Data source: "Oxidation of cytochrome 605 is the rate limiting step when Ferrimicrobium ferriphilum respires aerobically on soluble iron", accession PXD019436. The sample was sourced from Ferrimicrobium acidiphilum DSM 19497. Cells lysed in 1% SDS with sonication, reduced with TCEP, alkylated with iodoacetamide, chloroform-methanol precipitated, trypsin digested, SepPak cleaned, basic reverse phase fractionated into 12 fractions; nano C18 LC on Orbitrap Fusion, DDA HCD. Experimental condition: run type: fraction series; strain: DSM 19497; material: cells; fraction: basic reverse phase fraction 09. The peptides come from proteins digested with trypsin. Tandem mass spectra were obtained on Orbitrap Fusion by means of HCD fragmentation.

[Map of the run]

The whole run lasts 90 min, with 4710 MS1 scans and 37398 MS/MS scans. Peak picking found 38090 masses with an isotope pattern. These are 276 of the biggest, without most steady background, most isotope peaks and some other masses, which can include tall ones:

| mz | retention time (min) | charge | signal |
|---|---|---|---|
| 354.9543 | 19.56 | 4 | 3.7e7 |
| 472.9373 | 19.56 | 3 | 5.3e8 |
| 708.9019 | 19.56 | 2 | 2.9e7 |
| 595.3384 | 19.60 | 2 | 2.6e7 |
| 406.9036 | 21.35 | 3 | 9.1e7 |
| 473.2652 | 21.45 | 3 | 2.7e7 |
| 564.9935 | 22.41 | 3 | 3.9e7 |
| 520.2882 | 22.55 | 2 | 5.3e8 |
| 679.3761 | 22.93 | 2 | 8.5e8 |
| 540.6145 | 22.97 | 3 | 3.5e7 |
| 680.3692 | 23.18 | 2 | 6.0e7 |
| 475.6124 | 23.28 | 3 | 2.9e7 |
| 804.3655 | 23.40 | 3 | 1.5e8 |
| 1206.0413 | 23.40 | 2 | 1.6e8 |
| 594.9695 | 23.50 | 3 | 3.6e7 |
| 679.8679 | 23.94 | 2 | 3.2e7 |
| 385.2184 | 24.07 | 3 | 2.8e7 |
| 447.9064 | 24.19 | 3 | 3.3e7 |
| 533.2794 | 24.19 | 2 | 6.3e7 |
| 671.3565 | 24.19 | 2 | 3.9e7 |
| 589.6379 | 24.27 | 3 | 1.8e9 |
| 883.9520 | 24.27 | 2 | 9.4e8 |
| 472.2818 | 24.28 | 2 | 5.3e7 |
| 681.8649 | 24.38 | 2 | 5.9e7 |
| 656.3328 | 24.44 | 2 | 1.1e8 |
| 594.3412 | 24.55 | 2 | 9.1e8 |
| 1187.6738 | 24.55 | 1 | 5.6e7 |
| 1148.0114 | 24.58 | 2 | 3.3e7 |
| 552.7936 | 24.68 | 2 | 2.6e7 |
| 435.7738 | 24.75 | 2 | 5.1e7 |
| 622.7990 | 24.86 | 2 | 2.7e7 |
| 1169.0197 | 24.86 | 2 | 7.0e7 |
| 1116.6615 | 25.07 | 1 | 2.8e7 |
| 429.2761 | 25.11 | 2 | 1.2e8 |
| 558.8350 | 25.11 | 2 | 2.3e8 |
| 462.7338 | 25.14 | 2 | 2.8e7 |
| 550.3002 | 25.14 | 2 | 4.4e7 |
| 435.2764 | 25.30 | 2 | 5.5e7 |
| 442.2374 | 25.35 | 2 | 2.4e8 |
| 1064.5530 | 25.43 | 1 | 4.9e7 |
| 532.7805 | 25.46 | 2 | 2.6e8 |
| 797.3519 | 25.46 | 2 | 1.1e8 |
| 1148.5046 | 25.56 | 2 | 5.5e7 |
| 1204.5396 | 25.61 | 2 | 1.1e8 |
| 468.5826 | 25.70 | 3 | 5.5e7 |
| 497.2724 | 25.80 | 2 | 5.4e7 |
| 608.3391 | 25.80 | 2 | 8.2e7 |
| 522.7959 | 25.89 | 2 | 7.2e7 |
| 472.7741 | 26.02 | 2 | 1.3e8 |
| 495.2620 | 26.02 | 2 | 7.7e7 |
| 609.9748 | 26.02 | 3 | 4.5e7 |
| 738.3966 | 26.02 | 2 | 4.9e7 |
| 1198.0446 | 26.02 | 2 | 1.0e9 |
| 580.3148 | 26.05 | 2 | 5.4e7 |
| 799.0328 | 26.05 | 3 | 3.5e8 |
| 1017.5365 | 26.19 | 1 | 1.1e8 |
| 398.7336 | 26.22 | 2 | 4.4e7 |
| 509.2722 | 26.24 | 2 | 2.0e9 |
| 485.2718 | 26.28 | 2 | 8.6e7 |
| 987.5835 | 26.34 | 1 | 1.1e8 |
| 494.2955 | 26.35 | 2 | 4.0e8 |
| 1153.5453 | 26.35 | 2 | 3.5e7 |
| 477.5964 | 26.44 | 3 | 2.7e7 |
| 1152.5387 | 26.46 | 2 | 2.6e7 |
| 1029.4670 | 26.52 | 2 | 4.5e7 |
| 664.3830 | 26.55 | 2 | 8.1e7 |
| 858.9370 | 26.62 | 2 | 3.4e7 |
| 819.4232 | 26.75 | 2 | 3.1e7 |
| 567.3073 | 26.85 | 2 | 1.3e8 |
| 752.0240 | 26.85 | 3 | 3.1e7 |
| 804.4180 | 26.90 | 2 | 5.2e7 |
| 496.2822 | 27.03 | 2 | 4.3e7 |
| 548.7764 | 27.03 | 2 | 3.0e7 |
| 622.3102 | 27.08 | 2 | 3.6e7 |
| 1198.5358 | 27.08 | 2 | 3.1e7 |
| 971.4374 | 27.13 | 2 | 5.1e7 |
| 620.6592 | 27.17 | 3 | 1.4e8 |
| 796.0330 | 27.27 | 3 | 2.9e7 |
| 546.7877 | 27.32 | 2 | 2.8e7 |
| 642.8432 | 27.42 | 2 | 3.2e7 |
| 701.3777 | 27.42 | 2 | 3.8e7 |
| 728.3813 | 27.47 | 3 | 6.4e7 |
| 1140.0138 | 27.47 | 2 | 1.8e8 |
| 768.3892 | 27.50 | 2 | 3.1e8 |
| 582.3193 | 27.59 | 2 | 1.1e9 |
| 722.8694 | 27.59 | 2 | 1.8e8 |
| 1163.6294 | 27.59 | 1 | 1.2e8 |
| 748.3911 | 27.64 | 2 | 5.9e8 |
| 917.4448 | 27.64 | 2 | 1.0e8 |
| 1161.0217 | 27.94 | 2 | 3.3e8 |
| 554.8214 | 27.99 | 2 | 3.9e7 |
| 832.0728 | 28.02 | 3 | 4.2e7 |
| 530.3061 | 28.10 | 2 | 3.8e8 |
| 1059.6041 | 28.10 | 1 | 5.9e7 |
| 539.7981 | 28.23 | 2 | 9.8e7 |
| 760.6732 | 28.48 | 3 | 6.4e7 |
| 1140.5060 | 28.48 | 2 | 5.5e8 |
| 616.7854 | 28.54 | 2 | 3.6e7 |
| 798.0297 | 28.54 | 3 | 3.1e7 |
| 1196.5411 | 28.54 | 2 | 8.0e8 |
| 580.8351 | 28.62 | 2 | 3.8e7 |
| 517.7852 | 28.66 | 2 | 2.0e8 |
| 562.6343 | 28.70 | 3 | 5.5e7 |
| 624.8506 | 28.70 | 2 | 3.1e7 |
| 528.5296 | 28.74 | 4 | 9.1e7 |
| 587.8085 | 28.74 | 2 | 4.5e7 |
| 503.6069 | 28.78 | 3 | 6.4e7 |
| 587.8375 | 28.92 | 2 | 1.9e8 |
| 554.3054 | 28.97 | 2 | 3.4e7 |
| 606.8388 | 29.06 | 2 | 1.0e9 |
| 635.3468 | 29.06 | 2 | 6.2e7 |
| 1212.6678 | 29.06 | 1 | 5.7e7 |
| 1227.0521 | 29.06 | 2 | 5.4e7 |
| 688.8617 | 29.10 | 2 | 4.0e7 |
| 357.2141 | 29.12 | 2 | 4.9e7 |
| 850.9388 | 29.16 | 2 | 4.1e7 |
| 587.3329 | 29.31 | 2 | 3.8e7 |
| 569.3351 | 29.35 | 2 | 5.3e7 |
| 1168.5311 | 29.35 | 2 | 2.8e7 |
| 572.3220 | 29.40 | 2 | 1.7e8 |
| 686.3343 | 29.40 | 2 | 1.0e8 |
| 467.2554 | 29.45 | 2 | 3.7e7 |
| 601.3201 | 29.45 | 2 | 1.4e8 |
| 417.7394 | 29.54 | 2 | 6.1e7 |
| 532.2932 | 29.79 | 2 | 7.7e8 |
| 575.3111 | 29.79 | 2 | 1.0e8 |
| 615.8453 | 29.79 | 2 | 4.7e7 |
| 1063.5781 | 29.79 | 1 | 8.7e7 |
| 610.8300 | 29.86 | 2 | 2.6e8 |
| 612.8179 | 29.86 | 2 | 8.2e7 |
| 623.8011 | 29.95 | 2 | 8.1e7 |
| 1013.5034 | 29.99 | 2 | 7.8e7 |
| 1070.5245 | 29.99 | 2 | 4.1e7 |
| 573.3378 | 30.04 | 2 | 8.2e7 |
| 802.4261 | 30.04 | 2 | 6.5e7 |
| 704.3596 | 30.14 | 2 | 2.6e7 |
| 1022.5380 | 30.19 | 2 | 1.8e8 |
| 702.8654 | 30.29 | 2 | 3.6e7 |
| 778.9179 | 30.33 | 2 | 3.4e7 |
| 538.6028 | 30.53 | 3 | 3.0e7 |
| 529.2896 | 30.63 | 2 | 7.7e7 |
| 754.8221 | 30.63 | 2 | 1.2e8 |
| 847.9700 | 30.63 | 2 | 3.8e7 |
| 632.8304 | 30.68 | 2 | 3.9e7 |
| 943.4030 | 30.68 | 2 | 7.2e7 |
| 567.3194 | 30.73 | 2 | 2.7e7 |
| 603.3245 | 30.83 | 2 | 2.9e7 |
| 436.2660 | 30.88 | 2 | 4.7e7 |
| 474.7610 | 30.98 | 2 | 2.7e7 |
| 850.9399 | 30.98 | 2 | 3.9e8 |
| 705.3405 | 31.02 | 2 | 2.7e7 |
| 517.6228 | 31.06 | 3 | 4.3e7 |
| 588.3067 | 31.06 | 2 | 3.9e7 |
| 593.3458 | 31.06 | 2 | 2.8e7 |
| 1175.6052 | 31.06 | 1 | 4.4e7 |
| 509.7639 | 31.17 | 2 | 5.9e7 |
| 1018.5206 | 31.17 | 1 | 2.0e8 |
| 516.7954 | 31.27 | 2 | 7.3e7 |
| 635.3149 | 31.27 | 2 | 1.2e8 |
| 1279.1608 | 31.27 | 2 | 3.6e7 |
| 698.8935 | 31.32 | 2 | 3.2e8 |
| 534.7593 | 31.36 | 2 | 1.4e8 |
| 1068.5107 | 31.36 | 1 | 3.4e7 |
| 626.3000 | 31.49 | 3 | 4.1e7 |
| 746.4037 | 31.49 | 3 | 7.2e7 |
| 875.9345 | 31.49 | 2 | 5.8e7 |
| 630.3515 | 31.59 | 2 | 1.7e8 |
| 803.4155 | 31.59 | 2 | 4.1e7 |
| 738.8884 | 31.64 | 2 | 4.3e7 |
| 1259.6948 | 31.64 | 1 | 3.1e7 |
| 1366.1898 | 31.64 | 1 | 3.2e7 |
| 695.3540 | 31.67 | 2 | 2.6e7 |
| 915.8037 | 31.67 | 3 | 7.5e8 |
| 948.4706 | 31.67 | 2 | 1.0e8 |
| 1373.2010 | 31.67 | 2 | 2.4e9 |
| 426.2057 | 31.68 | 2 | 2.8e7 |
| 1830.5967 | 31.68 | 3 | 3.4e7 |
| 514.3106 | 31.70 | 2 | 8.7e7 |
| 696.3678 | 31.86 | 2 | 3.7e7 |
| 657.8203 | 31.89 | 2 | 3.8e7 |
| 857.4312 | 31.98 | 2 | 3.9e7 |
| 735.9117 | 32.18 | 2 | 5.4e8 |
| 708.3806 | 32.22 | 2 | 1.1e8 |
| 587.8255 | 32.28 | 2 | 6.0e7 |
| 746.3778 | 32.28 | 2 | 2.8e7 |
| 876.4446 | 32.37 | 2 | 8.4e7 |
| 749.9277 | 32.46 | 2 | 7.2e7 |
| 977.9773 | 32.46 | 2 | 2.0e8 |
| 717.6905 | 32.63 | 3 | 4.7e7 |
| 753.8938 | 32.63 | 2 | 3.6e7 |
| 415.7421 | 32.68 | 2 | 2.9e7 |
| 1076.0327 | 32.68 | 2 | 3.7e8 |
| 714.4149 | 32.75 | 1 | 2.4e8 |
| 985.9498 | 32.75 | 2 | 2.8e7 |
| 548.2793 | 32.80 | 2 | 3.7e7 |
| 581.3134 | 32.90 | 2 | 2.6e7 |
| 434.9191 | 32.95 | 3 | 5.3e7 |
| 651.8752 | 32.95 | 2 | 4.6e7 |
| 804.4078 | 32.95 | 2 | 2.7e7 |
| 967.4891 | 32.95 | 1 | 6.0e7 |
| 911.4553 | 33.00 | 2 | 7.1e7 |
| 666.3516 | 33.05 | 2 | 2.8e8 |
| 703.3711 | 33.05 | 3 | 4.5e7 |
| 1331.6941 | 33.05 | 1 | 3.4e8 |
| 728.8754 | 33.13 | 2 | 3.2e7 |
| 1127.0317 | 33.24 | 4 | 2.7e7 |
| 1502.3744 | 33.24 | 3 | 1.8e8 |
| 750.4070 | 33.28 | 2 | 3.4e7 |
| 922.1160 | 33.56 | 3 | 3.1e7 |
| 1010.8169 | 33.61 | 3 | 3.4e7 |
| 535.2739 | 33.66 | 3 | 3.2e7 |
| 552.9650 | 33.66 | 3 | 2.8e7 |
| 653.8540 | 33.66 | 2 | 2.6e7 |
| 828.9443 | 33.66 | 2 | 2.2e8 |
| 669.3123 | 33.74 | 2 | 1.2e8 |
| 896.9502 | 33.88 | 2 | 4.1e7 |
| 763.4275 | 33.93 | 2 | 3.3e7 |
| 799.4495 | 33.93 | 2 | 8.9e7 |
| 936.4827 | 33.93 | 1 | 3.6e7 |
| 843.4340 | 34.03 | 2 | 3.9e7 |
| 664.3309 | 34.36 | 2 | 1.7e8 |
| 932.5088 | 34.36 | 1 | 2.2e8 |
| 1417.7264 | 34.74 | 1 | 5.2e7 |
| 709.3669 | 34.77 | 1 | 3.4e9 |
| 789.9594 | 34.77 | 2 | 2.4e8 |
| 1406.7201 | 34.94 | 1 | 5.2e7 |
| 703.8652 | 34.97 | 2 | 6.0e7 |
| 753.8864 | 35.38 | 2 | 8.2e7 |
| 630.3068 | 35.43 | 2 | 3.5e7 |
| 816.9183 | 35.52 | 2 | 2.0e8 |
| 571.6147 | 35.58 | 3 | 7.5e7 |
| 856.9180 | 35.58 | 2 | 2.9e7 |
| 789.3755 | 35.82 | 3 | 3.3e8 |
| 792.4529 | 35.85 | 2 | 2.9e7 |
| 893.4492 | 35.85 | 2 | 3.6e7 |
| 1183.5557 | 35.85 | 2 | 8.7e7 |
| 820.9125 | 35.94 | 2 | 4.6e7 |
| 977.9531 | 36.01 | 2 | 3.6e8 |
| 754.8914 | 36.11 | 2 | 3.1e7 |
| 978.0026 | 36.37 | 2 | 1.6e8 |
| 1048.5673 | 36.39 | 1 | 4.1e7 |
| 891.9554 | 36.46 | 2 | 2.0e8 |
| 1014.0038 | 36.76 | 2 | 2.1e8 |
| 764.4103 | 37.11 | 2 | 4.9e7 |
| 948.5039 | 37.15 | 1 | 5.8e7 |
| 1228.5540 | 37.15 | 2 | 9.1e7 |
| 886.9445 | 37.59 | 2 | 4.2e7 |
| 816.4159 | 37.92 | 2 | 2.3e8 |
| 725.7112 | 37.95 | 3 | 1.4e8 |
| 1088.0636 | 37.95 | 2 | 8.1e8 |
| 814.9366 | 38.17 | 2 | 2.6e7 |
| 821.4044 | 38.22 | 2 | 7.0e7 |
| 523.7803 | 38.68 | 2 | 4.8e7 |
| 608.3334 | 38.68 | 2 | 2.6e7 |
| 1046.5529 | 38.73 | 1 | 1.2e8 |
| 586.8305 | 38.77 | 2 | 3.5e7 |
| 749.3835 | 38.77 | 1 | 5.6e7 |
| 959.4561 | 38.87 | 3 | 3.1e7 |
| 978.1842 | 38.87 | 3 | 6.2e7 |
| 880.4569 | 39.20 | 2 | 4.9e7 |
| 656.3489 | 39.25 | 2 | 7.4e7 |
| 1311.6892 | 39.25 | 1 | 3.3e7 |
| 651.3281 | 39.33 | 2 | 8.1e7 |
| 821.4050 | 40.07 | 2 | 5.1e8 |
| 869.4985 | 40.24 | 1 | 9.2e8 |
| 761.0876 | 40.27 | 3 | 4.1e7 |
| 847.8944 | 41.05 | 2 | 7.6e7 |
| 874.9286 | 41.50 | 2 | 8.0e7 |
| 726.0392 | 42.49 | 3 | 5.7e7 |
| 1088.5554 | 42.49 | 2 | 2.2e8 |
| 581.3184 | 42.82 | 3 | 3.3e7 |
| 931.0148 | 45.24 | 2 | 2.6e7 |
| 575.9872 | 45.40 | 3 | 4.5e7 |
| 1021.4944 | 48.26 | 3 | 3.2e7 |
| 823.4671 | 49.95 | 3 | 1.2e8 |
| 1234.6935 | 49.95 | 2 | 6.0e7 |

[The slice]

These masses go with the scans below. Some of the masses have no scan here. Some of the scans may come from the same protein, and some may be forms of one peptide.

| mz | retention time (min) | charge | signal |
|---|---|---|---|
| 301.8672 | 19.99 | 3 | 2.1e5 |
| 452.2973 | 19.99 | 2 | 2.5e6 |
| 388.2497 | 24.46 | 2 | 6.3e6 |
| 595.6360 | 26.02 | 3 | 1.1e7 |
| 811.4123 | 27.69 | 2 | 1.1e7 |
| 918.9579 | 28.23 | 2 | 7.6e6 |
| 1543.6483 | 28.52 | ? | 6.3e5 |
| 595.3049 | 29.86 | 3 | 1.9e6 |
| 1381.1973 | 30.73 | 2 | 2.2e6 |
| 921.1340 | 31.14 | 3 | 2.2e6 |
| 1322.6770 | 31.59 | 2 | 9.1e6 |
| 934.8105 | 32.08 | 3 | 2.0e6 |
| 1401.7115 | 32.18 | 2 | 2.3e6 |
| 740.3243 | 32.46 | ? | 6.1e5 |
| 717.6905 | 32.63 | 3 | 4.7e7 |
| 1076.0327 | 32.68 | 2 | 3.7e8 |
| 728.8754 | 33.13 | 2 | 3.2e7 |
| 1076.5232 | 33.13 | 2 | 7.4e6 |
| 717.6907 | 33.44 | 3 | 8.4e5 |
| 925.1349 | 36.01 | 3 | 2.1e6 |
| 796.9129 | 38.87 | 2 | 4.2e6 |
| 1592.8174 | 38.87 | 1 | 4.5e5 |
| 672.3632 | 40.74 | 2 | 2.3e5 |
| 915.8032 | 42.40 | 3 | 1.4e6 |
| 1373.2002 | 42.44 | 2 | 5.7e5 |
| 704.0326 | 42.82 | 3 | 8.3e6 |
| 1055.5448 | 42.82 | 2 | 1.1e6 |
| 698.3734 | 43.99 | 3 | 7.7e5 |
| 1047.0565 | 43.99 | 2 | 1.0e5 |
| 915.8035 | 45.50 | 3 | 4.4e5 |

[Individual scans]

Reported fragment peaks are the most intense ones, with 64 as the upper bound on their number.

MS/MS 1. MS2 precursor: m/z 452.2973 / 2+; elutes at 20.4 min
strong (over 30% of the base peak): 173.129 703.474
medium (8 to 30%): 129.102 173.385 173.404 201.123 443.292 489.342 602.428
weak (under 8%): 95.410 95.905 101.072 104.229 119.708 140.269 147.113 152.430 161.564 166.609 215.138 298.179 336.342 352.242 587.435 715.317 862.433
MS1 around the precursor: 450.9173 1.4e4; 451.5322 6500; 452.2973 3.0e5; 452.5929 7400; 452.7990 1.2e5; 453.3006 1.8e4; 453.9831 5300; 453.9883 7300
Sequence: TVTITLKK
Confidence: 98%
What each peak is: [(129.102, "y1-H2O"), (147.113, "y1"), (173.129, "a2"), (201.123, "b2"), (215.138, "int TI"), (352.242, "y6²⁺"), (443.292, "precursor-H2O²⁺"), (489.342, "y4"), (602.428, "y5"), (703.474, "y6")]

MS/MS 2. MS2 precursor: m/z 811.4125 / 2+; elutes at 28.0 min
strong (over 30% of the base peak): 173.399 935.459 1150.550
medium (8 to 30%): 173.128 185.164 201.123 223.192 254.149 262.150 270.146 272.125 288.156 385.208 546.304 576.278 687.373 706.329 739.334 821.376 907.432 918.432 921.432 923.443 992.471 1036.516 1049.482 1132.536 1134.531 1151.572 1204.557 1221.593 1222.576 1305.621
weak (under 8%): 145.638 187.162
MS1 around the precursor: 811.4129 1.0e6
Sequence: SLSLANTPVYSNNNK
Confidence: 99%
What each peak is: [(173.128, "a2"), (201.123, "b2"), (270.146, "b3-H2O"), (288.156, "b3"), (576.278, "y5"), (687.373, "b7"), (739.334, "y6"), (821.376, "y7-NH3"), (918.432, "y8-NH3"), (935.459, "y8"), (1036.516, "y9"), (1132.536, "y10-H2O"), (1150.550, "y10"), (1204.557, "y11-NH3"), (1221.593, "y11")]

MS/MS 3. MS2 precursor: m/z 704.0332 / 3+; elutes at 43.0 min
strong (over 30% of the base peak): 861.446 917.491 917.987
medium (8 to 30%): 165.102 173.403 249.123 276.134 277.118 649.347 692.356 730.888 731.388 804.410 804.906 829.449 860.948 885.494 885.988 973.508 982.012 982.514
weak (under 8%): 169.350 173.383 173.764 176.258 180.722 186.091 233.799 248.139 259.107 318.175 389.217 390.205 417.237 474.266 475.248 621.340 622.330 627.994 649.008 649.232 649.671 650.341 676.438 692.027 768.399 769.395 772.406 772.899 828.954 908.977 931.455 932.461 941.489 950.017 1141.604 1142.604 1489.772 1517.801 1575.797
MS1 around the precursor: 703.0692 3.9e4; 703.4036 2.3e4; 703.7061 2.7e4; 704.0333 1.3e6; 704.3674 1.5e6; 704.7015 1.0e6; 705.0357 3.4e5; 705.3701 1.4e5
Sequence: FQ[Deamidated]ILM[Oxidation]YRPLYFFGVGNK
Confidence: 85%
Alternative assignments: other - 15%
What each peak is: [(249.123, "a2"), (259.107, "b2-H2O"), (277.118, "b2"), (318.175, "y3"), (390.205, "b3"), (474.266, "y5"), (621.340, "y6"), (649.347, "y11²⁺"), (730.888, "y12²⁺"), (731.388, "y12²⁺ isotope"), (768.399, "y7"), (772.406, "y13-CH4SO²⁺"), (804.410, "y13²⁺"), (828.954, "y14-CH4SO²⁺"), (860.948, "y14²⁺"), (885.494, "y15-CH4SO²⁺"), (908.977, "y15-NH3²⁺"), (917.491, "y15²⁺"), (931.455, "y8"), (950.017, "y16-CH4SO²⁺"), (973.508, "y16-NH3²⁺"), (982.012, "y16²⁺"), (982.514, "y16²⁺ isotope"), (1141.604, "y10"), (1489.772, "b11")]

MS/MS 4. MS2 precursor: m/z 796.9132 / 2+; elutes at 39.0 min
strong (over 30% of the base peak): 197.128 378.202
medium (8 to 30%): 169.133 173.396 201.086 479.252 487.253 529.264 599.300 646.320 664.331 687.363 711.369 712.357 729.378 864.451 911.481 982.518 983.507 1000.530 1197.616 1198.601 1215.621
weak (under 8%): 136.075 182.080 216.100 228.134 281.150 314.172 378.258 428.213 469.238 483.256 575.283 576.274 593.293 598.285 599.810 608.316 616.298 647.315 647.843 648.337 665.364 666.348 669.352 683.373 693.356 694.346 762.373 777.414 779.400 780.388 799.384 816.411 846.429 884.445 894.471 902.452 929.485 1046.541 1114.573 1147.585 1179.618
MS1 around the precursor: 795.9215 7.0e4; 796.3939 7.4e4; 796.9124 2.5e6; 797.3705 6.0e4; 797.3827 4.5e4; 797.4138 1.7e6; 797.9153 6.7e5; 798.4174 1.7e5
Sequence: AELNTSLSLANTPVY
Confidence: 99%
What each peak is: [(136.075, "immonium Y"), (169.133, "int PV-CO"), (182.080, "y1"), (197.128, "int PV"), (201.086, "b2"), (216.100, "int NT"), (228.134, "int LN"), (281.150, "y2"), (314.172, "b3"), (378.202, "y3"), (428.213, "b4"), (479.252, "y4"), (529.264, "b5"), (575.283, "y5-H2O"), (576.274, "y5-NH3"), (593.293, "y5"), (598.285, "b6-H2O"), (616.298, "b6"), (646.320, "y6-H2O"), (664.331, "y6"), (711.369, "b7-H2O"), (712.357, "b7-NH3"), (729.378, "b7"), (777.414, "y7"), (799.384, "b8-NH3"), (816.411, "b8"), (846.429, "y8-H2O"), (864.451, "y8"), (911.481, "b9-H2O"), (929.485, "b9"), (982.518, "b10-H2O"), (983.507, "b10-NH3"), (1000.530, "b10"), (1046.541, "y10-H2O"), (1114.573, "b11"), (1147.585, "y11-H2O"), (1197.616, "b12-H2O"), (1198.601, "b12-NH3"), (1215.621, "b12")]

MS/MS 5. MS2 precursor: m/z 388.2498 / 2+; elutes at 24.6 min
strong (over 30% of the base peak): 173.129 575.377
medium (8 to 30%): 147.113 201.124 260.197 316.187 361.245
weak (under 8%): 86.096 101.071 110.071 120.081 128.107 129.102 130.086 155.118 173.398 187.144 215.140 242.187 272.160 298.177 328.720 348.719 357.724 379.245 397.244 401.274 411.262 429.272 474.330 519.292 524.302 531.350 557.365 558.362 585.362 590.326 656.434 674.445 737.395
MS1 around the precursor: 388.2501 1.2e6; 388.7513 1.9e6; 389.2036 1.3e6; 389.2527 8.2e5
Against scan 1, the neutral mass is about 128.10 Da lighter. Shared peaks include scan 1's b2 and y1. Shifted by that mass: scan 1's y4 to 361.245 (y3 here), y5 to 474.330 (y4 here), y6 to 575.377 (y5 here).
Sequence: TVTITLK
Confidence: 99%
What each peak is: [(86.096, "immonium L/I"), (129.102, "y1-H2O"), (130.086, "y1-NH3"), (147.113, "y1"), (173.129, "a2"), (187.144, "int TI-CO"), (201.124, "b2"), (215.140, "int TI"), (242.187, "y2-H2O"), (260.197, "y2"), (298.177, "int TIT-H2O"), (316.187, "int TIT"), (328.720, "y6-H2O²⁺"), (361.245, "y3"), (379.245, "precursor-H2O²⁺"), (397.244, "b4-H2O"), (429.272, "int TITL"), (474.330, "y4"), (557.365, "y5-H2O"), (575.377, "y5"), (656.434, "y6-H2O"), (674.445, "y6")]

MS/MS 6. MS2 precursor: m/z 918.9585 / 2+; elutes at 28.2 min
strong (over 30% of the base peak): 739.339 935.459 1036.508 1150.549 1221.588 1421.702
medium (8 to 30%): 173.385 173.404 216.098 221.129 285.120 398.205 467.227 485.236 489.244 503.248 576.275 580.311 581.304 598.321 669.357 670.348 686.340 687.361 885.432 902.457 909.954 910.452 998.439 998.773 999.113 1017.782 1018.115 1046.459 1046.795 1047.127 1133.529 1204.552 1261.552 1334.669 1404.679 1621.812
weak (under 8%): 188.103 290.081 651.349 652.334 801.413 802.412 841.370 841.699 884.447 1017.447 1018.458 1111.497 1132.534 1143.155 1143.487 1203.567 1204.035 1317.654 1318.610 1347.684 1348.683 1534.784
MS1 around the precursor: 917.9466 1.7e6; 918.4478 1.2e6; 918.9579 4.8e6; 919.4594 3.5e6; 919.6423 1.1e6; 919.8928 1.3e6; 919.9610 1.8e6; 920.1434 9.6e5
Against scan 2, the neutral mass is about 215.09 Da heavier. Shared peaks include that scan's y5, y6, y8, y9, y10 and y11. Moved by the same mass: scan 2's b3 to 503.248 (b5 here), b7 to 902.457 (b9 here).
Sequence: NTSLSLANTPVYSNNNK
Confidence: 99%
What each peak is: [(188.103, "a2"), (216.098, "b2"), (285.120, "b3-H2O"), (398.205, "b4-H2O"), (485.236, "b5-H2O"), (489.244, "y4"), (503.248, "b5"), (576.275, "y5"), (598.321, "b6-H2O"), (669.357, "b7-H2O"), (670.348, "b7-NH3"), (687.361, "b7"), (739.339, "y6"), (801.413, "b8"), (802.412, "y15-H2O²⁺"), (884.447, "b9-H2O"), (885.432, "b9-NH3"), (902.457, "b9"), (909.954, "precursor-H2O²⁺"), (910.452, "precursor-NH3²⁺"), (935.459, "y8"), (1036.508, "y9"), (1132.534, "y10-H2O"), (1133.529, "y10-NH3"), (1150.549, "y10"), (1203.567, "y11-H2O"), (1204.552, "y11-NH3"), (1221.588, "y11"), (1317.654, "y12-NH3"), (1334.669, "y12"), (1348.683, "b13"), (1404.679, "y13-NH3"), (1421.702, "y13"), (1534.784, "y14"), (1621.812, "y15")]

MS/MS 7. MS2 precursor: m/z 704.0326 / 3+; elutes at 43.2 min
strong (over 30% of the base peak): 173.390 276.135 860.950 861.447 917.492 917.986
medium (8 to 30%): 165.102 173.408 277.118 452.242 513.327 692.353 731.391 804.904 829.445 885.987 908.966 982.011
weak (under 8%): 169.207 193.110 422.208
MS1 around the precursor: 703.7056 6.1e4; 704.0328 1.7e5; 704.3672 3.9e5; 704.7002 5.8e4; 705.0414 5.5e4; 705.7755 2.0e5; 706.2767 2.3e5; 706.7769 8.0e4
Sequence: FQILM[Oxidation]YRPLYFFGVGN[Deamidated]K
Confidence: 75%
Alternative assignments: other - 25%
What each peak is: [(276.135, "b2"), (731.391, "y12²⁺"), (804.904, "y13²⁺"), (829.445, "y14-CH4SO²⁺"), (861.447, "y14²⁺"), (885.987, "y15-CH4SO²⁺"), (917.986, "y15²⁺"), (982.011, "y16²⁺")]

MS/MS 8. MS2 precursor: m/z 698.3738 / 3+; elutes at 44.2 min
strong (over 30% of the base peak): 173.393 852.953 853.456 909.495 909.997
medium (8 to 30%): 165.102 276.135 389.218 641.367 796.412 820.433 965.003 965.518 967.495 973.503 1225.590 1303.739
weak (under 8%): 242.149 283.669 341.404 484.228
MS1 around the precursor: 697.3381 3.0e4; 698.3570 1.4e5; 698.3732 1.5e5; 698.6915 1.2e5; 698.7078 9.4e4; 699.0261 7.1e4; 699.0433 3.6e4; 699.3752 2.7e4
Sequence: FQILMYRPLYFFGVGNK
Confidence: 90%
What each peak is: [(276.135, "b2"), (389.218, "b3"), (796.412, "b6"), (852.953, "y14²⁺"), (853.456, "y14²⁺ isotope"), (909.495, "y15²⁺"), (909.997, "y15²⁺ isotope"), (965.003, "b16-H2O²⁺")]

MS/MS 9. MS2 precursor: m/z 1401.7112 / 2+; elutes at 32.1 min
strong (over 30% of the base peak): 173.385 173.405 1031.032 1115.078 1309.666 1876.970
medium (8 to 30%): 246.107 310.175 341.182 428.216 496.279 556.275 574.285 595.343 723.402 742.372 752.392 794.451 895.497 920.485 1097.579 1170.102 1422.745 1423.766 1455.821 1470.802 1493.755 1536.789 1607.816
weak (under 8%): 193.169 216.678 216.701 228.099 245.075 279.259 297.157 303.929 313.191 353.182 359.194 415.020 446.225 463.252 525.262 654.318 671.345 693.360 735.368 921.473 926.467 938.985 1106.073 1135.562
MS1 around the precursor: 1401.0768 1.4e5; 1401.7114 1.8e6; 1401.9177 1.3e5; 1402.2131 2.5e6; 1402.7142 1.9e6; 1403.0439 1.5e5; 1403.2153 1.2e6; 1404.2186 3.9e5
Sequence: [Carbamidomethyl]-TSLSQPAPSPTAANLPDTTTAGAVSVYK
Confidence: 75%
Alternative assignments: other - 25%
What each peak is: [(228.099, "b2-H2O"), (246.107, "b2"), (297.157, "int QPA"), (310.175, "y2"), (341.182, "b3-H2O"), (353.182, "int PAPS"), (359.194, "b3"), (428.216, "b4-H2O"), (446.225, "b4"), (496.279, "y4"), (556.275, "b5-H2O"), (574.285, "b5"), (595.343, "y5"), (654.318, "b6-NH3"), (671.345, "b6"), (723.402, "y7"), (742.372, "b7"), (794.451, "y8"), (895.497, "y9"), (926.467, "b9"), (938.985, "y19²⁺"), (1031.032, "y21²⁺"), (1097.579, "y11"), (1106.073, "y23-H2O²⁺"), (1115.078, "y23²⁺"), (1170.102, "y24-H2O²⁺"), (1309.666, "y13"), (1422.745, "y14"), (1493.755, "b15"), (1536.789, "y15"), (1607.816, "y16"), (1876.970, "y19")]

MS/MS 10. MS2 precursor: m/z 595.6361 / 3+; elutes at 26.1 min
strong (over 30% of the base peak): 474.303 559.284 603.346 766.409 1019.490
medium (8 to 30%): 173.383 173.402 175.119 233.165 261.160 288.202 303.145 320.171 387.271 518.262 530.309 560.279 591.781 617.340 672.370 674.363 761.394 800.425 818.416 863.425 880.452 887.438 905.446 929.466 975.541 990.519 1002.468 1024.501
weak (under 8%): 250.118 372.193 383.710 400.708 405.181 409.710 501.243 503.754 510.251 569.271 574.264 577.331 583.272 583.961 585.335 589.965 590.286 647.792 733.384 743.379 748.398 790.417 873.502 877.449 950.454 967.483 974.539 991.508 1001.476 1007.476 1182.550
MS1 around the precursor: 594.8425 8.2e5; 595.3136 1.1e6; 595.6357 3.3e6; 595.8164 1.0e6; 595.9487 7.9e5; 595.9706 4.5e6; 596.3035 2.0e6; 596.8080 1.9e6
Sequence: YRPISGSGSNYESVLR
Confidence: 99%
What each peak is: [(175.119, "y1"), (288.202, "y2"), (303.145, "b2-NH3"), (320.171, "b2"), (372.193, "b7-H2O²⁺"), (383.710, "y6²⁺"), (387.271, "y3"), (400.708, "b8-H2O²⁺"), (409.710, "b8²⁺"), (474.303, "y4"), (501.243, "b10-H2O²⁺"), (503.754, "y9-H2O²⁺"), (510.251, "b10²⁺"), (530.309, "b4"), (583.272, "b11-NH3²⁺"), (585.335, "y5-H2O"), (589.965, "precursor-NH3³⁺"), (591.781, "b11²⁺"), (603.346, "y5"), (617.340, "b5"), (647.792, "b12-NH3²⁺"), (674.363, "b6"), (743.379, "b7-H2O"), (748.398, "y6-H2O"), (761.394, "b7"), (766.409, "y6"), (790.417, "a8"), (818.416, "b8"), (863.425, "y7-NH3"), (877.449, "a9"), (880.452, "y7"), (887.438, "b9-H2O"), (905.446, "b9"), (950.454, "y8-NH3"), (967.483, "y8"), (1001.476, "b10-H2O"), (1002.468, "b10-NH3"), (1007.476, "y9-NH3"), (1019.490, "b10"), (1024.501, "y9"), (1182.550, "b11")]

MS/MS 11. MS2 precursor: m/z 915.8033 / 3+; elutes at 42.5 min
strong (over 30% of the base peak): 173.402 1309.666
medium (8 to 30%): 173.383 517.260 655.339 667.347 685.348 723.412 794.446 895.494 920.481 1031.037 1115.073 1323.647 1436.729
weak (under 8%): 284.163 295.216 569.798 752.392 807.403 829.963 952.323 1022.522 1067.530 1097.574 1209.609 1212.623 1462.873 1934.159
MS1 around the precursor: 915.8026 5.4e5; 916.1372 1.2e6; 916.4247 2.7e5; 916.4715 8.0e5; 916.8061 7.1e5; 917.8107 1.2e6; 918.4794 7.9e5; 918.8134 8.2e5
Sequence: TSLSQPAPSPTAANLPDTTTAGAVSVYK
Confidence: 90%
What each peak is: [(284.163, "b3-H2O"), (517.260, "b5"), (655.339, "y13²⁺"), (667.347, "b7-H2O"), (685.348, "b7"), (723.412, "y7"), (794.446, "y8"), (895.494, "y9"), (1022.522, "y21-NH3²⁺"), (1031.037, "y21²⁺"), (1067.530, "b11"), (1097.574, "y11"), (1115.073, "y23²⁺"), (1209.609, "b13"), (1212.623, "y12"), (1309.666, "y13"), (1323.647, "b14"), (1436.729, "b15")]

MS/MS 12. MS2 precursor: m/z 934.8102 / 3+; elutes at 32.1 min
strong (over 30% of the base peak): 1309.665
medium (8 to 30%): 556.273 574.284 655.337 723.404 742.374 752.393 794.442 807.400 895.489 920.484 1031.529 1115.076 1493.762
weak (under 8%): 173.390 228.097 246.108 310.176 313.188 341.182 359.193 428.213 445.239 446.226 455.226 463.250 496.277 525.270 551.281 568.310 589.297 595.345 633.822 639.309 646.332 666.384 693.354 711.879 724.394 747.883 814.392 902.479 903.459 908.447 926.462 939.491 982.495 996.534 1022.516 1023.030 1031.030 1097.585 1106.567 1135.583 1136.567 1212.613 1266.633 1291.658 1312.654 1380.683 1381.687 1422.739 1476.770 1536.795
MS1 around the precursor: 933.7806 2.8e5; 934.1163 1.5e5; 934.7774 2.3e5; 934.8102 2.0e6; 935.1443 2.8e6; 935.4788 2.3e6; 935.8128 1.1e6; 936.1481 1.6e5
Relative to scan 11, this peptide measures about 57.02 Da heavier. The peaks in common include that scan's y8, y9, y11, y12, y13, y13²⁺, y21²⁺ and y23²⁺. Moved by the same mass: scan 11's b5 to 574.284, b7 to 742.374, b13 to 1266.633, b14 to 1380.683, b15 to 1493.762.
Sequence: [Carbamidomethyl]-TSLSQPAPSPTAANLPDTTTAGAVSVYK
Confidence: 70%
Alternative assignments: other - 30%
What each peak is: [(228.097, "b2-H2O"), (246.108, "b2"), (310.176, "y2"), (341.182, "b3-H2O"), (359.193, "b3"), (428.213, "b4-H2O"), (446.226, "b4"), (455.226, "int PTAAN"), (496.277, "y4"), (525.270, "int PSPTAA"), (551.281, "int PAPSPT"), (556.273, "b5-H2O"), (568.310, "int PTAANL"), (574.284, "b5"), (595.345, "y5"), (646.332, "y13-H2O²⁺"), (655.337, "y13²⁺"), (666.384, "y6"), (711.879, "y14²⁺"), (723.404, "y7"), (742.374, "b7"), (794.442, "y8"), (895.489, "y9"), (908.447, "b9-H2O"), (926.462, "b9"), (982.495, "y20²⁺"), (996.534, "y10"), (1022.516, "y21-NH3²⁺"), (1031.030, "y21²⁺"), (1031.529, "y21²⁺ isotope"), (1097.585, "y11"), (1115.076, "y23²⁺"), (1212.613, "y12"), (1266.633, "b13"), (1291.658, "y13-H2O"), (1309.665, "y13"), (1380.683, "b14"), (1381.687, "b14 isotope"), (1422.739, "y14"), (1493.762, "b15"), (1536.795, "y15")]

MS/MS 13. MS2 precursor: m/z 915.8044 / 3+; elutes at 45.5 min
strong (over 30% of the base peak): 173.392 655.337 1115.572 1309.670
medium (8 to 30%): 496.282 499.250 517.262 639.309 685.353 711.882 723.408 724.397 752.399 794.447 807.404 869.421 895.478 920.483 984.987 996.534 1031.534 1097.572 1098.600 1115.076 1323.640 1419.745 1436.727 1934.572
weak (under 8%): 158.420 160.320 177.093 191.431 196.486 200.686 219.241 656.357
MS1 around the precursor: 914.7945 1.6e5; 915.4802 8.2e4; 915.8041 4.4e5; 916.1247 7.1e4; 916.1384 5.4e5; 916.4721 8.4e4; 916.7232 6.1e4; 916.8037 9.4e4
The same precursor as scan 11, but 3 min later. Recurring here: scan 11's b15, y7, y8, y9, y11, y13, y13²⁺ and y23²⁺.
Sequence: TSLSQPAPSPTAANLPDTTTAGAVSVYK
Confidence: 90%
What each peak is: [(496.282, "y4"), (499.250, "b5-H2O"), (517.262, "b5"), (655.337, "y13²⁺"), (685.353, "b7"), (711.882, "y14²⁺"), (723.408, "y7"), (794.447, "y8"), (869.421, "b9"), (895.478, "y9"), (996.534, "y10"), (1097.572, "y11"), (1115.076, "y23²⁺"), (1115.572, "y23²⁺ isotope"), (1309.670, "y13"), (1323.640, "b14"), (1436.727, "b15")]

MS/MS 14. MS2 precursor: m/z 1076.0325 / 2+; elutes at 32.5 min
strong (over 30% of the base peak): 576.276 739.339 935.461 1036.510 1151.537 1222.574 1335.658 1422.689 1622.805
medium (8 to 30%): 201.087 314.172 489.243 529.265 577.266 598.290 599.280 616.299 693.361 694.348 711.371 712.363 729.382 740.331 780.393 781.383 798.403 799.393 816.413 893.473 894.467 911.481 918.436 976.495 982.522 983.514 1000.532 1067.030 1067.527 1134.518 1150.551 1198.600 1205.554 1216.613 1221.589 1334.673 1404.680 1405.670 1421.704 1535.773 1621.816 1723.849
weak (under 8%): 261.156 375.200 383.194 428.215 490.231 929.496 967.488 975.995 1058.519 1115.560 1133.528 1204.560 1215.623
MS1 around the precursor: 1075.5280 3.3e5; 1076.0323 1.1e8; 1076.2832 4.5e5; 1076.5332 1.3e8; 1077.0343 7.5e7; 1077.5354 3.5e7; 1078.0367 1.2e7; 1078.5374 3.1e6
Compared with scan 6, the neutral mass is about 314.15 Da heavier. The peaks in common include that scan's y4, y5, y6, y8 and y9. Shifted by that mass: scan 6's b8 to 1115.560 (b11 here), b9 to 1216.613 (b12 here).
Sequence: AELNTSLSLAN[Deamidated]TPVYSNNNK
Confidence: 99%
What each peak is: [(201.087, "b2"), (261.156, "y2"), (314.172, "b3"), (375.200, "y3"), (428.215, "b4"), (489.243, "y4"), (529.265, "b5"), (576.276, "y5"), (598.290, "b6-H2O"), (616.299, "b6"), (711.371, "b7-H2O"), (729.382, "b7"), (739.339, "y6"), (798.403, "b8-H2O"), (799.393, "b8-NH3"), (816.413, "b8"), (911.481, "b9-H2O"), (918.436, "y8-NH3"), (929.496, "b9"), (935.461, "y8"), (967.488, "y18-NH3²⁺"), (975.995, "y18²⁺"), (976.495, "y18²⁺ isotope"), (982.522, "b10-H2O"), (983.514, "b10-NH3"), (1000.532, "b10"), (1036.510, "y9"), (1067.030, "precursor-H2O²⁺"), (1067.527, "precursor-NH3²⁺"), (1115.560, "b11"), (1133.528, "y10-H2O"), (1134.518, "y10-NH3"), (1151.537, "y10"), (1198.600, "b12-H2O"), (1204.560, "y11-H2O"), (1205.554, "y11-NH3"), (1216.613, "b12"), (1222.574, "y11"), (1335.658, "y12"), (1404.680, "y13-H2O"), (1405.670, "y13-NH3"), (1422.689, "y13"), (1535.773, "y14"), (1622.805, "y15"), (1723.849, "y16")]

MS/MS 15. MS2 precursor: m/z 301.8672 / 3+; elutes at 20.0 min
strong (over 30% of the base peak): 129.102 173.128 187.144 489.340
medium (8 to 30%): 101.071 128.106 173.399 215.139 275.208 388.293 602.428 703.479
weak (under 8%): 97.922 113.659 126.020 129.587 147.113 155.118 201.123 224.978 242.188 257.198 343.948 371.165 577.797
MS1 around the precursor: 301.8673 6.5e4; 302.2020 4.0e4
Same neutral mass as scan 1, in a different charge state and at about the same time. Recurring here: scan 1's b2, y1, y4, y5 and y6.
Sequence: TVTITLKK
Confidence: 99%
What each peak is: [(129.102, "y1-H2O"), (147.113, "y1"), (173.128, "a2"), (187.144, "int TI-CO"), (201.123, "b2"), (215.139, "int TI"), (242.188, "int LK"), (257.198, "y2-H2O"), (275.208, "y2"), (388.293, "y3"), (489.340, "y4"), (602.428, "y5"), (703.479, "y6")]

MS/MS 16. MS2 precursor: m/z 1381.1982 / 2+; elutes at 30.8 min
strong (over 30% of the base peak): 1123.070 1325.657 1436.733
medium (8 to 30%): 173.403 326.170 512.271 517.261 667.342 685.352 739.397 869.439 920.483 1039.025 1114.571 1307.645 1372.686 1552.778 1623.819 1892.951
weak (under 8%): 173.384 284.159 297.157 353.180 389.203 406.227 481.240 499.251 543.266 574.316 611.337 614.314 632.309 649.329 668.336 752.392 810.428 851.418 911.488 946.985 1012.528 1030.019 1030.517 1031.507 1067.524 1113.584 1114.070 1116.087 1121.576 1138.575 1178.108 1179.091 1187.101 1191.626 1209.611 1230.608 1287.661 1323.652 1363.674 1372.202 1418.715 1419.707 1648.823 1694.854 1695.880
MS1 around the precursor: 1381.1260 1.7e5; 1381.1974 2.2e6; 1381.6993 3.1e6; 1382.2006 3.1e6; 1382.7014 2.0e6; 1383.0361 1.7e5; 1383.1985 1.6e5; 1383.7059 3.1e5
Sequence: not identified

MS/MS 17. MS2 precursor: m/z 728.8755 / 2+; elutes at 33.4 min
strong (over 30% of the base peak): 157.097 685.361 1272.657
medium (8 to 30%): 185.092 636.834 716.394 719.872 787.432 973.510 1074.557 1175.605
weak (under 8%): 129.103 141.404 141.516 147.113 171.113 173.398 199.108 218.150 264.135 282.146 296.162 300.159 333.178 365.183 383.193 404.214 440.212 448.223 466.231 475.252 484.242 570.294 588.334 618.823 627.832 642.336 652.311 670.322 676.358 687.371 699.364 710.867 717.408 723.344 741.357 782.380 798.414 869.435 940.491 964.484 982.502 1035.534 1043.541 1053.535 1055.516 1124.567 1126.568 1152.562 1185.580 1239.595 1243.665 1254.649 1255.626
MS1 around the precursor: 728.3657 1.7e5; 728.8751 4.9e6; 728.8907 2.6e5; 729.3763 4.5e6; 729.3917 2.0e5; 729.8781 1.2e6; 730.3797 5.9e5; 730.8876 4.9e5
Sequence: SPPTTWAQLAADAK
Confidence: 99%
What each peak is: [(129.103, "y1-H2O"), (147.113, "y1"), (157.097, "a2"), (171.113, "int PT-CO"), (185.092, "b2"), (199.108, "int PT"), (218.150, "y2"), (264.135, "b3-H2O"), (282.146, "b3"), (296.162, "int PPT"), (333.178, "y3"), (365.183, "b4-H2O"), (383.193, "b4"), (404.214, "y4"), (466.231, "b5-H2O"), (475.252, "y5"), (484.242, "b5"), (588.334, "y6"), (627.832, "y12-H2O²⁺"), (636.834, "y12²⁺"), (652.311, "b6-H2O"), (670.322, "b6"), (676.358, "y13-H2O²⁺"), (685.361, "y13²⁺"), (699.364, "y7-NH3"), (716.394, "y7"), (719.872, "precursor-H2O²⁺"), (723.344, "b7-H2O"), (741.357, "b7"), (787.432, "y8"), (964.484, "b9-H2O"), (973.510, "y9"), (982.502, "b9"), (1035.534, "b10-H2O"), (1053.535, "b10"), (1074.557, "y10"), (1124.567, "b11"), (1175.605, "y11"), (1239.595, "b12"), (1254.649, "y12-H2O"), (1255.626, "y12-NH3"), (1272.657, "y12")]

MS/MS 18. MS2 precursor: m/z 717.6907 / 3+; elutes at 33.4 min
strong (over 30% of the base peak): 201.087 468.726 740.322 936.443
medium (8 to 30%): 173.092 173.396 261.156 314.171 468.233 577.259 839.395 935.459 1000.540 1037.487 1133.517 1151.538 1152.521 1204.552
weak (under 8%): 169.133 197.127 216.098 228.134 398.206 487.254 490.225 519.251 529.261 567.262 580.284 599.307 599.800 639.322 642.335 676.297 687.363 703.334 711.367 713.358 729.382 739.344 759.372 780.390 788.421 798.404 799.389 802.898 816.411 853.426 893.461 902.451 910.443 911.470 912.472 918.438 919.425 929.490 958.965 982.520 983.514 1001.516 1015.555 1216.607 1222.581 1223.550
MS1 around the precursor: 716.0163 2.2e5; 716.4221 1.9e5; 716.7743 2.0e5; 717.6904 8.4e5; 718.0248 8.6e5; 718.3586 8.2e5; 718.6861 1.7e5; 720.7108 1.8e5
The same neutral mass as scan 14, in a different charge state. A modification may sit on another residue here, which would move the fragments between the two sites. Shared peaks include that scan's b5, b7, b8, b9, b10, y2, y10 and y11.
Sequence: AELNTSLSLANTPVYSNN[Deamidated]NK
Confidence: 50%
Alternative assignments: AELNTSLSLANTPVYSN[Deamidated]NNK - 45%; AELNTSLSLANTPVYSNNN[Deamidated]K - 5%
What each peak is, assuming the first: [(169.133, "int PV-CO"), (173.092, "a2"), (197.127, "int PV"), (201.087, "b2"), (216.098, "int NT"), (228.134, "int LN"), (261.156, "y2"), (314.171, "b3"), (468.726, "y8²⁺"), (490.225, "y4"), (519.251, "y9²⁺"), (529.261, "b5"), (567.262, "y10-H2O²⁺"), (577.259, "y5"), (676.297, "int PVYSNN[Deamidated]"), (703.334, "y13-NH3²⁺"), (711.367, "b7-H2O"), (729.382, "b7"), (740.322, "y6"), (759.372, "y14-H2O²⁺"), (788.421, "a8"), (798.404, "b8-H2O"), (799.389, "b8-NH3"), (802.898, "y15-H2O²⁺"), (816.411, "b8"), (839.395, "y7"), (853.426, "y16-H2O²⁺"), (910.443, "y17-H2O²⁺"), (911.470, "b9-H2O"), (912.472, "b9-NH3"), (918.438, "y8-H2O"), (919.425, "y8-NH3"), (929.490, "b9"), (936.443, "y8"), (982.520, "b10-H2O"), (983.514, "b10-NH3"), (1000.540, "b10"), (1037.487, "y9"), (1133.517, "y10-H2O"), (1151.538, "y10"), (1204.552, "y11-H2O"), (1222.581, "y11")]

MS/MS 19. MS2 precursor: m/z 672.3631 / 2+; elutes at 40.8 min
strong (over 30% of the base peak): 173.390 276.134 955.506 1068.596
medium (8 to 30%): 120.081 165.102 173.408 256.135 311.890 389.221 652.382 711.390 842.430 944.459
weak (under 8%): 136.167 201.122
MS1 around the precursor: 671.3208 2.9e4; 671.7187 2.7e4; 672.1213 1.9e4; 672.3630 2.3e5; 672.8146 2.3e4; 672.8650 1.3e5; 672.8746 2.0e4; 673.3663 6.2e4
Sequence: FQILMYRPLY
Confidence: 90%
What each peak is: [(120.081, "immonium F"), (276.134, "b2"), (389.221, "b3"), (711.390, "y5"), (842.430, "y6"), (955.506, "y7"), (1068.596, "y8")]

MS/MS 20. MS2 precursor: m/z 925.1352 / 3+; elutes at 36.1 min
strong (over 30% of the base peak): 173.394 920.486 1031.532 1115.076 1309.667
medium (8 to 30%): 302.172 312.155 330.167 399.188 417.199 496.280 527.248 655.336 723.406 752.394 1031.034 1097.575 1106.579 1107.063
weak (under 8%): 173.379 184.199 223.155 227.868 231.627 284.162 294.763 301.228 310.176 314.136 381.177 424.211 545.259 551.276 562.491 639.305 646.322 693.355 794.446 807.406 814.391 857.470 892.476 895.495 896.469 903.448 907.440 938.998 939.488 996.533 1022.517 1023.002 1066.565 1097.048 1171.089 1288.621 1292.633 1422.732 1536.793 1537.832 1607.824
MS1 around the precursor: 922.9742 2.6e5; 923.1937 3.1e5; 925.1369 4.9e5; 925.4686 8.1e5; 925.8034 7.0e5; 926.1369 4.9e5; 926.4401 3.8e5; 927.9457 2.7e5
Against scan 13, this peptide measures about 27.99 Da heavier. The peaks in common include scan 13's y7, y8, y9, y10, y11, y13, y13²⁺ and y23²⁺. Shifted by that mass: that scan's b5 to 545.259.
Sequence: [Formyl]-TSLSQPAPSPTAANLPDTTTAGAVSVYK
Confidence: 90%
What each peak is: [(302.172, "a3"), (310.176, "y2"), (312.155, "b3-H2O"), (314.136, "int PDT"), (330.167, "b3"), (399.188, "b4-H2O"), (417.199, "b4"), (496.280, "y4"), (527.248, "b5-H2O"), (545.259, "b5"), (646.322, "y13-H2O²⁺"), (655.336, "y13²⁺"), (723.406, "y7"), (794.446, "y8"), (895.495, "y9"), (938.998, "y19²⁺"), (996.533, "y10"), (1022.517, "y21-NH3²⁺"), (1031.034, "y21²⁺"), (1031.532, "y21²⁺ isotope"), (1066.565, "y22²⁺"), (1097.575, "y11"), (1106.579, "y23-NH3²⁺"), (1115.076, "y23²⁺"), (1292.633, "y13-NH3"), (1309.667, "y13"), (1422.732, "y14"), (1536.793, "y15"), (1607.824, "y16")]

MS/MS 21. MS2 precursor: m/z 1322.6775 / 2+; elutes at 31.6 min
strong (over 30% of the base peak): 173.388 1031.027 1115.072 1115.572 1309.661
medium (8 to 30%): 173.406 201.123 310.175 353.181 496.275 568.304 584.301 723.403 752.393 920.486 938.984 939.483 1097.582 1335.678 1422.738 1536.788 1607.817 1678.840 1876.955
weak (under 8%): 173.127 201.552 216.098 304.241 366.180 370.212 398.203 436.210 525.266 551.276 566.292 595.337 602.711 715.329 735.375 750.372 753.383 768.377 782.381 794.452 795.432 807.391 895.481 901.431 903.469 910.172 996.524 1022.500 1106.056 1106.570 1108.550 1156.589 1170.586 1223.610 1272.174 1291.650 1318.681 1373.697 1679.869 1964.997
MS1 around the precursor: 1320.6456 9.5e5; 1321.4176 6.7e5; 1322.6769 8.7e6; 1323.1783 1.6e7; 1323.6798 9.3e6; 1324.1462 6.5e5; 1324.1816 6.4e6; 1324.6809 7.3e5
Relative to scan 11, this peptide measures about 101.05 Da lighter. The peaks in common include scan 11's y7, y8, y9, y11, y13, y21²⁺ and y23²⁺. Moved by the same mass: scan 11's b7 to 584.301 (b6 here), b13 to 1108.550 (b12 here), b15 to 1335.678 (b14 here).
Sequence: SLSQPAPSPTAANLPDTTTAGAVSVYK
Confidence: 99%
What each peak is: [(173.127, "a2"), (201.123, "b2"), (216.098, "int SQ"), (310.175, "y2"), (353.181, "int PAPS"), (398.203, "b4-H2O"), (496.275, "y4"), (525.266, "int PSPTAA"), (551.276, "int PAPSPT"), (566.292, "b6-H2O"), (568.304, "int PTAANL"), (584.301, "b6"), (595.337, "y5"), (723.403, "y7"), (750.372, "b8-H2O"), (768.377, "b8"), (794.452, "y8"), (895.481, "y9"), (938.984, "y19²⁺"), (939.483, "y19²⁺ isotope"), (996.524, "y10"), (1022.500, "y21-NH3²⁺"), (1031.027, "y21²⁺"), (1097.582, "y11"), (1106.056, "y23-H2O²⁺"), (1106.570, "y23-NH3²⁺"), (1108.550, "b12"), (1115.072, "y23²⁺"), (1115.572, "y23²⁺ isotope"), (1170.586, "y24-NH3²⁺"), (1291.650, "y13-H2O"), (1309.661, "y13"), (1318.681, "b14-NH3"), (1335.678, "b14"), (1422.738, "y14"), (1536.788, "y15"), (1607.817, "y16"), (1678.840, "y17"), (1876.955, "y19")]

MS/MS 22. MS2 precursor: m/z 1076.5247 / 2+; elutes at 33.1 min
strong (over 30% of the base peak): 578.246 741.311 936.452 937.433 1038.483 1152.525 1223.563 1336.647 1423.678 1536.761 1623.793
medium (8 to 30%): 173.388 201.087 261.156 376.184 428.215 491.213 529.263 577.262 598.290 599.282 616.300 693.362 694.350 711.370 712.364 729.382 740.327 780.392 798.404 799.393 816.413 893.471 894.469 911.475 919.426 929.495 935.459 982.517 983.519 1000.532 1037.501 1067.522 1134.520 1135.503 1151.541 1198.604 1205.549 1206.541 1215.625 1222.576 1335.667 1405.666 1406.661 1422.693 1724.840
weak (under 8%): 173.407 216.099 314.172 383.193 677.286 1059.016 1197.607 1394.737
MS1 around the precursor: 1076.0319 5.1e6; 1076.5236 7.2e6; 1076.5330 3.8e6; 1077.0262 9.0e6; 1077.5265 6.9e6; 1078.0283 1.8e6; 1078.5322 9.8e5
Against scan 14, the neutral mass is about 0.98 Da heavier. Recurring here: scan 14's b4, b5, b6, b7, b8, b9, b10 and y2. Moved by the same mass: scan 14's y3 to 376.184, y10 to 1152.525, y11 to 1223.563, y12 to 1336.647, y13 to 1423.678.
Sequence: AELNTSLSLANTPVYSN[Deamidated]N[Deamidated]NK
Confidence: 95%
What each peak is: [(201.087, "b2"), (216.099, "int NT"), (261.156, "y2"), (314.172, "b3"), (376.184, "y3"), (428.215, "b4"), (491.213, "y4"), (529.263, "b5"), (578.246, "y5"), (598.290, "b6-H2O"), (616.300, "b6"), (711.370, "b7-H2O"), (712.364, "b7-NH3"), (729.382, "b7"), (741.311, "y6"), (798.404, "b8-H2O"), (799.393, "b8-NH3"), (816.413, "b8"), (911.475, "b9-H2O"), (919.426, "y8-H2O"), (929.495, "b9"), (937.433, "y8"), (982.517, "b10-H2O"), (983.519, "b10-NH3"), (1000.532, "b10"), (1038.483, "y9"), (1067.522, "precursor-H2O²⁺"), (1134.520, "y10-H2O"), (1135.503, "y10-NH3"), (1152.525, "y10"), (1197.607, "b12-H2O"), (1198.604, "b12-NH3"), (1205.549, "y11-H2O"), (1206.541, "y11-NH3"), (1215.625, "b12"), (1223.563, "y11"), (1336.647, "y12"), (1394.737, "b14-NH3"), (1405.666, "y13-H2O"), (1406.661, "y13-NH3"), (1423.678, "y13"), (1536.761, "y14"), (1623.793, "y15"), (1724.840, "y16")]

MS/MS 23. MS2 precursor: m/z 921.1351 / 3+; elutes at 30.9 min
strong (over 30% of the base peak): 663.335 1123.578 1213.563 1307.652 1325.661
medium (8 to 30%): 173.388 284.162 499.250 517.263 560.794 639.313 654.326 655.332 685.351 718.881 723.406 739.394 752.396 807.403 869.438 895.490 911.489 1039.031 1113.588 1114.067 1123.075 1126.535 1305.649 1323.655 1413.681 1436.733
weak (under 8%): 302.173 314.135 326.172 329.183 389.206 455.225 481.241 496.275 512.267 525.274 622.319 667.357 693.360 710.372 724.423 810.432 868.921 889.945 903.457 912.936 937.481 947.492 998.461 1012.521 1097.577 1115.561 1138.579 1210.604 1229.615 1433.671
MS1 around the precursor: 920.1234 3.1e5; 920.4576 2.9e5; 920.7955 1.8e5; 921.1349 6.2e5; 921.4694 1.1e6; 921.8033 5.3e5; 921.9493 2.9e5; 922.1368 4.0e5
Sequence: no reliable match

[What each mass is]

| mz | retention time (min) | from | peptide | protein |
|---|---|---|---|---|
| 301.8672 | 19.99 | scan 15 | TVTITLKK | oppA |
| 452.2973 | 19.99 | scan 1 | TVTITLKK | oppA |
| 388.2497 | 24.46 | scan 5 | TVTITLK | oppA |
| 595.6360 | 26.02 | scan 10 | YRPISGSGSNYESVLR | msmE |
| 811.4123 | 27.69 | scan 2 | SLSLANTPVYSNNNK | oppA |
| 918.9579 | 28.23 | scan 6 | NTSLSLANTPVYSNNNK | oppA |
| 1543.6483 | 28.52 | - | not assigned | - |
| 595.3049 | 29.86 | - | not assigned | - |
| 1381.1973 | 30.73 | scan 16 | not assigned | - |
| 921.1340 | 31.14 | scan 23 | not assigned | - |
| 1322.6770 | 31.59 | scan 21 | SLSQPAPSPTAANLPDTTTAGAVSVYK | oppA |
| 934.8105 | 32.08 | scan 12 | [Carbamidomethyl]-TSLSQPAPSPTAANLPDTTTAGAVSVYK (uncertain) | oppA, if the peptide is right |
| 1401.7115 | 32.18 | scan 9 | [Carbamidomethyl]-TSLSQPAPSPTAANLPDTTTAGAVSVYK (uncertain) | oppA, if the peptide is right |
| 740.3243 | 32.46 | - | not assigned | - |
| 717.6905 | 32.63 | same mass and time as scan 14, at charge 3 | AELNTSLSLAN[Deamidated]TPVYSNNNK | oppA |
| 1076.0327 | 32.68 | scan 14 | AELNTSLSLAN[Deamidated]TPVYSNNNK | oppA |
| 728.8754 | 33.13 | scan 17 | SPPTTWAQLAADAK | msmE |
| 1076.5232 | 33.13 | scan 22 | AELNTSLSLANTPVYSN[Deamidated]N[Deamidated]NK | oppA |
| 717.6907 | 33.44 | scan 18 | AELNTSLSLANTPVYSNN[Deamidated]NK (site uncertain) | oppA |
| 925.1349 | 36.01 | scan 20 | [Formyl]-TSLSQPAPSPTAANLPDTTTAGAVSVYK | oppA |
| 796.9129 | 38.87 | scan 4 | AELNTSLSLANTPVY | oppA |
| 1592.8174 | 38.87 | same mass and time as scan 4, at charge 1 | AELNTSLSLANTPVY | oppA |
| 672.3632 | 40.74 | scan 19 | FQILMYRPLY | oppA |
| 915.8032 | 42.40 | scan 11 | TSLSQPAPSPTAANLPDTTTAGAVSVYK | oppA |
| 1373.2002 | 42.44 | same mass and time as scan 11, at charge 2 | TSLSQPAPSPTAANLPDTTTAGAVSVYK | oppA |
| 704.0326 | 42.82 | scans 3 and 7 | FQ[Deamidated]ILM[Oxidation]YRPLYFFGVGNK | oppA |
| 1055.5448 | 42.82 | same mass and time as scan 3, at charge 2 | FQ[Deamidated]ILM[Oxidation]YRPLYFFGVGNK | oppA |
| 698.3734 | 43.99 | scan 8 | FQILMYRPLYFFGVGNK | oppA |
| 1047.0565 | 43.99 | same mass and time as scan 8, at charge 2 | FQILMYRPLYFFGVGNK | oppA |
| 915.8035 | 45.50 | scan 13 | TSLSQPAPSPTAANLPDTTTAGAVSVYK | oppA |

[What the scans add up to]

- Scans 1, 2, 3, 4, 5, 6, 8, 11, 13, 14, 15, 18, 19, 20, 21 and 22: 10 peptides of Periplasmic oligopeptide-binding protein (oppA, A0A0D8FXN5). These scans cover residues 89-133 and 215-242 of its 626 residues. Scans 7, 9 and 12 may belong here too.
- Scans 10 and 17: 2 peptides of Multiple sugar-binding protein (msmE, A0A0D8FU92). These scans cover residues 36-51 and 137-150 of its 389 residues.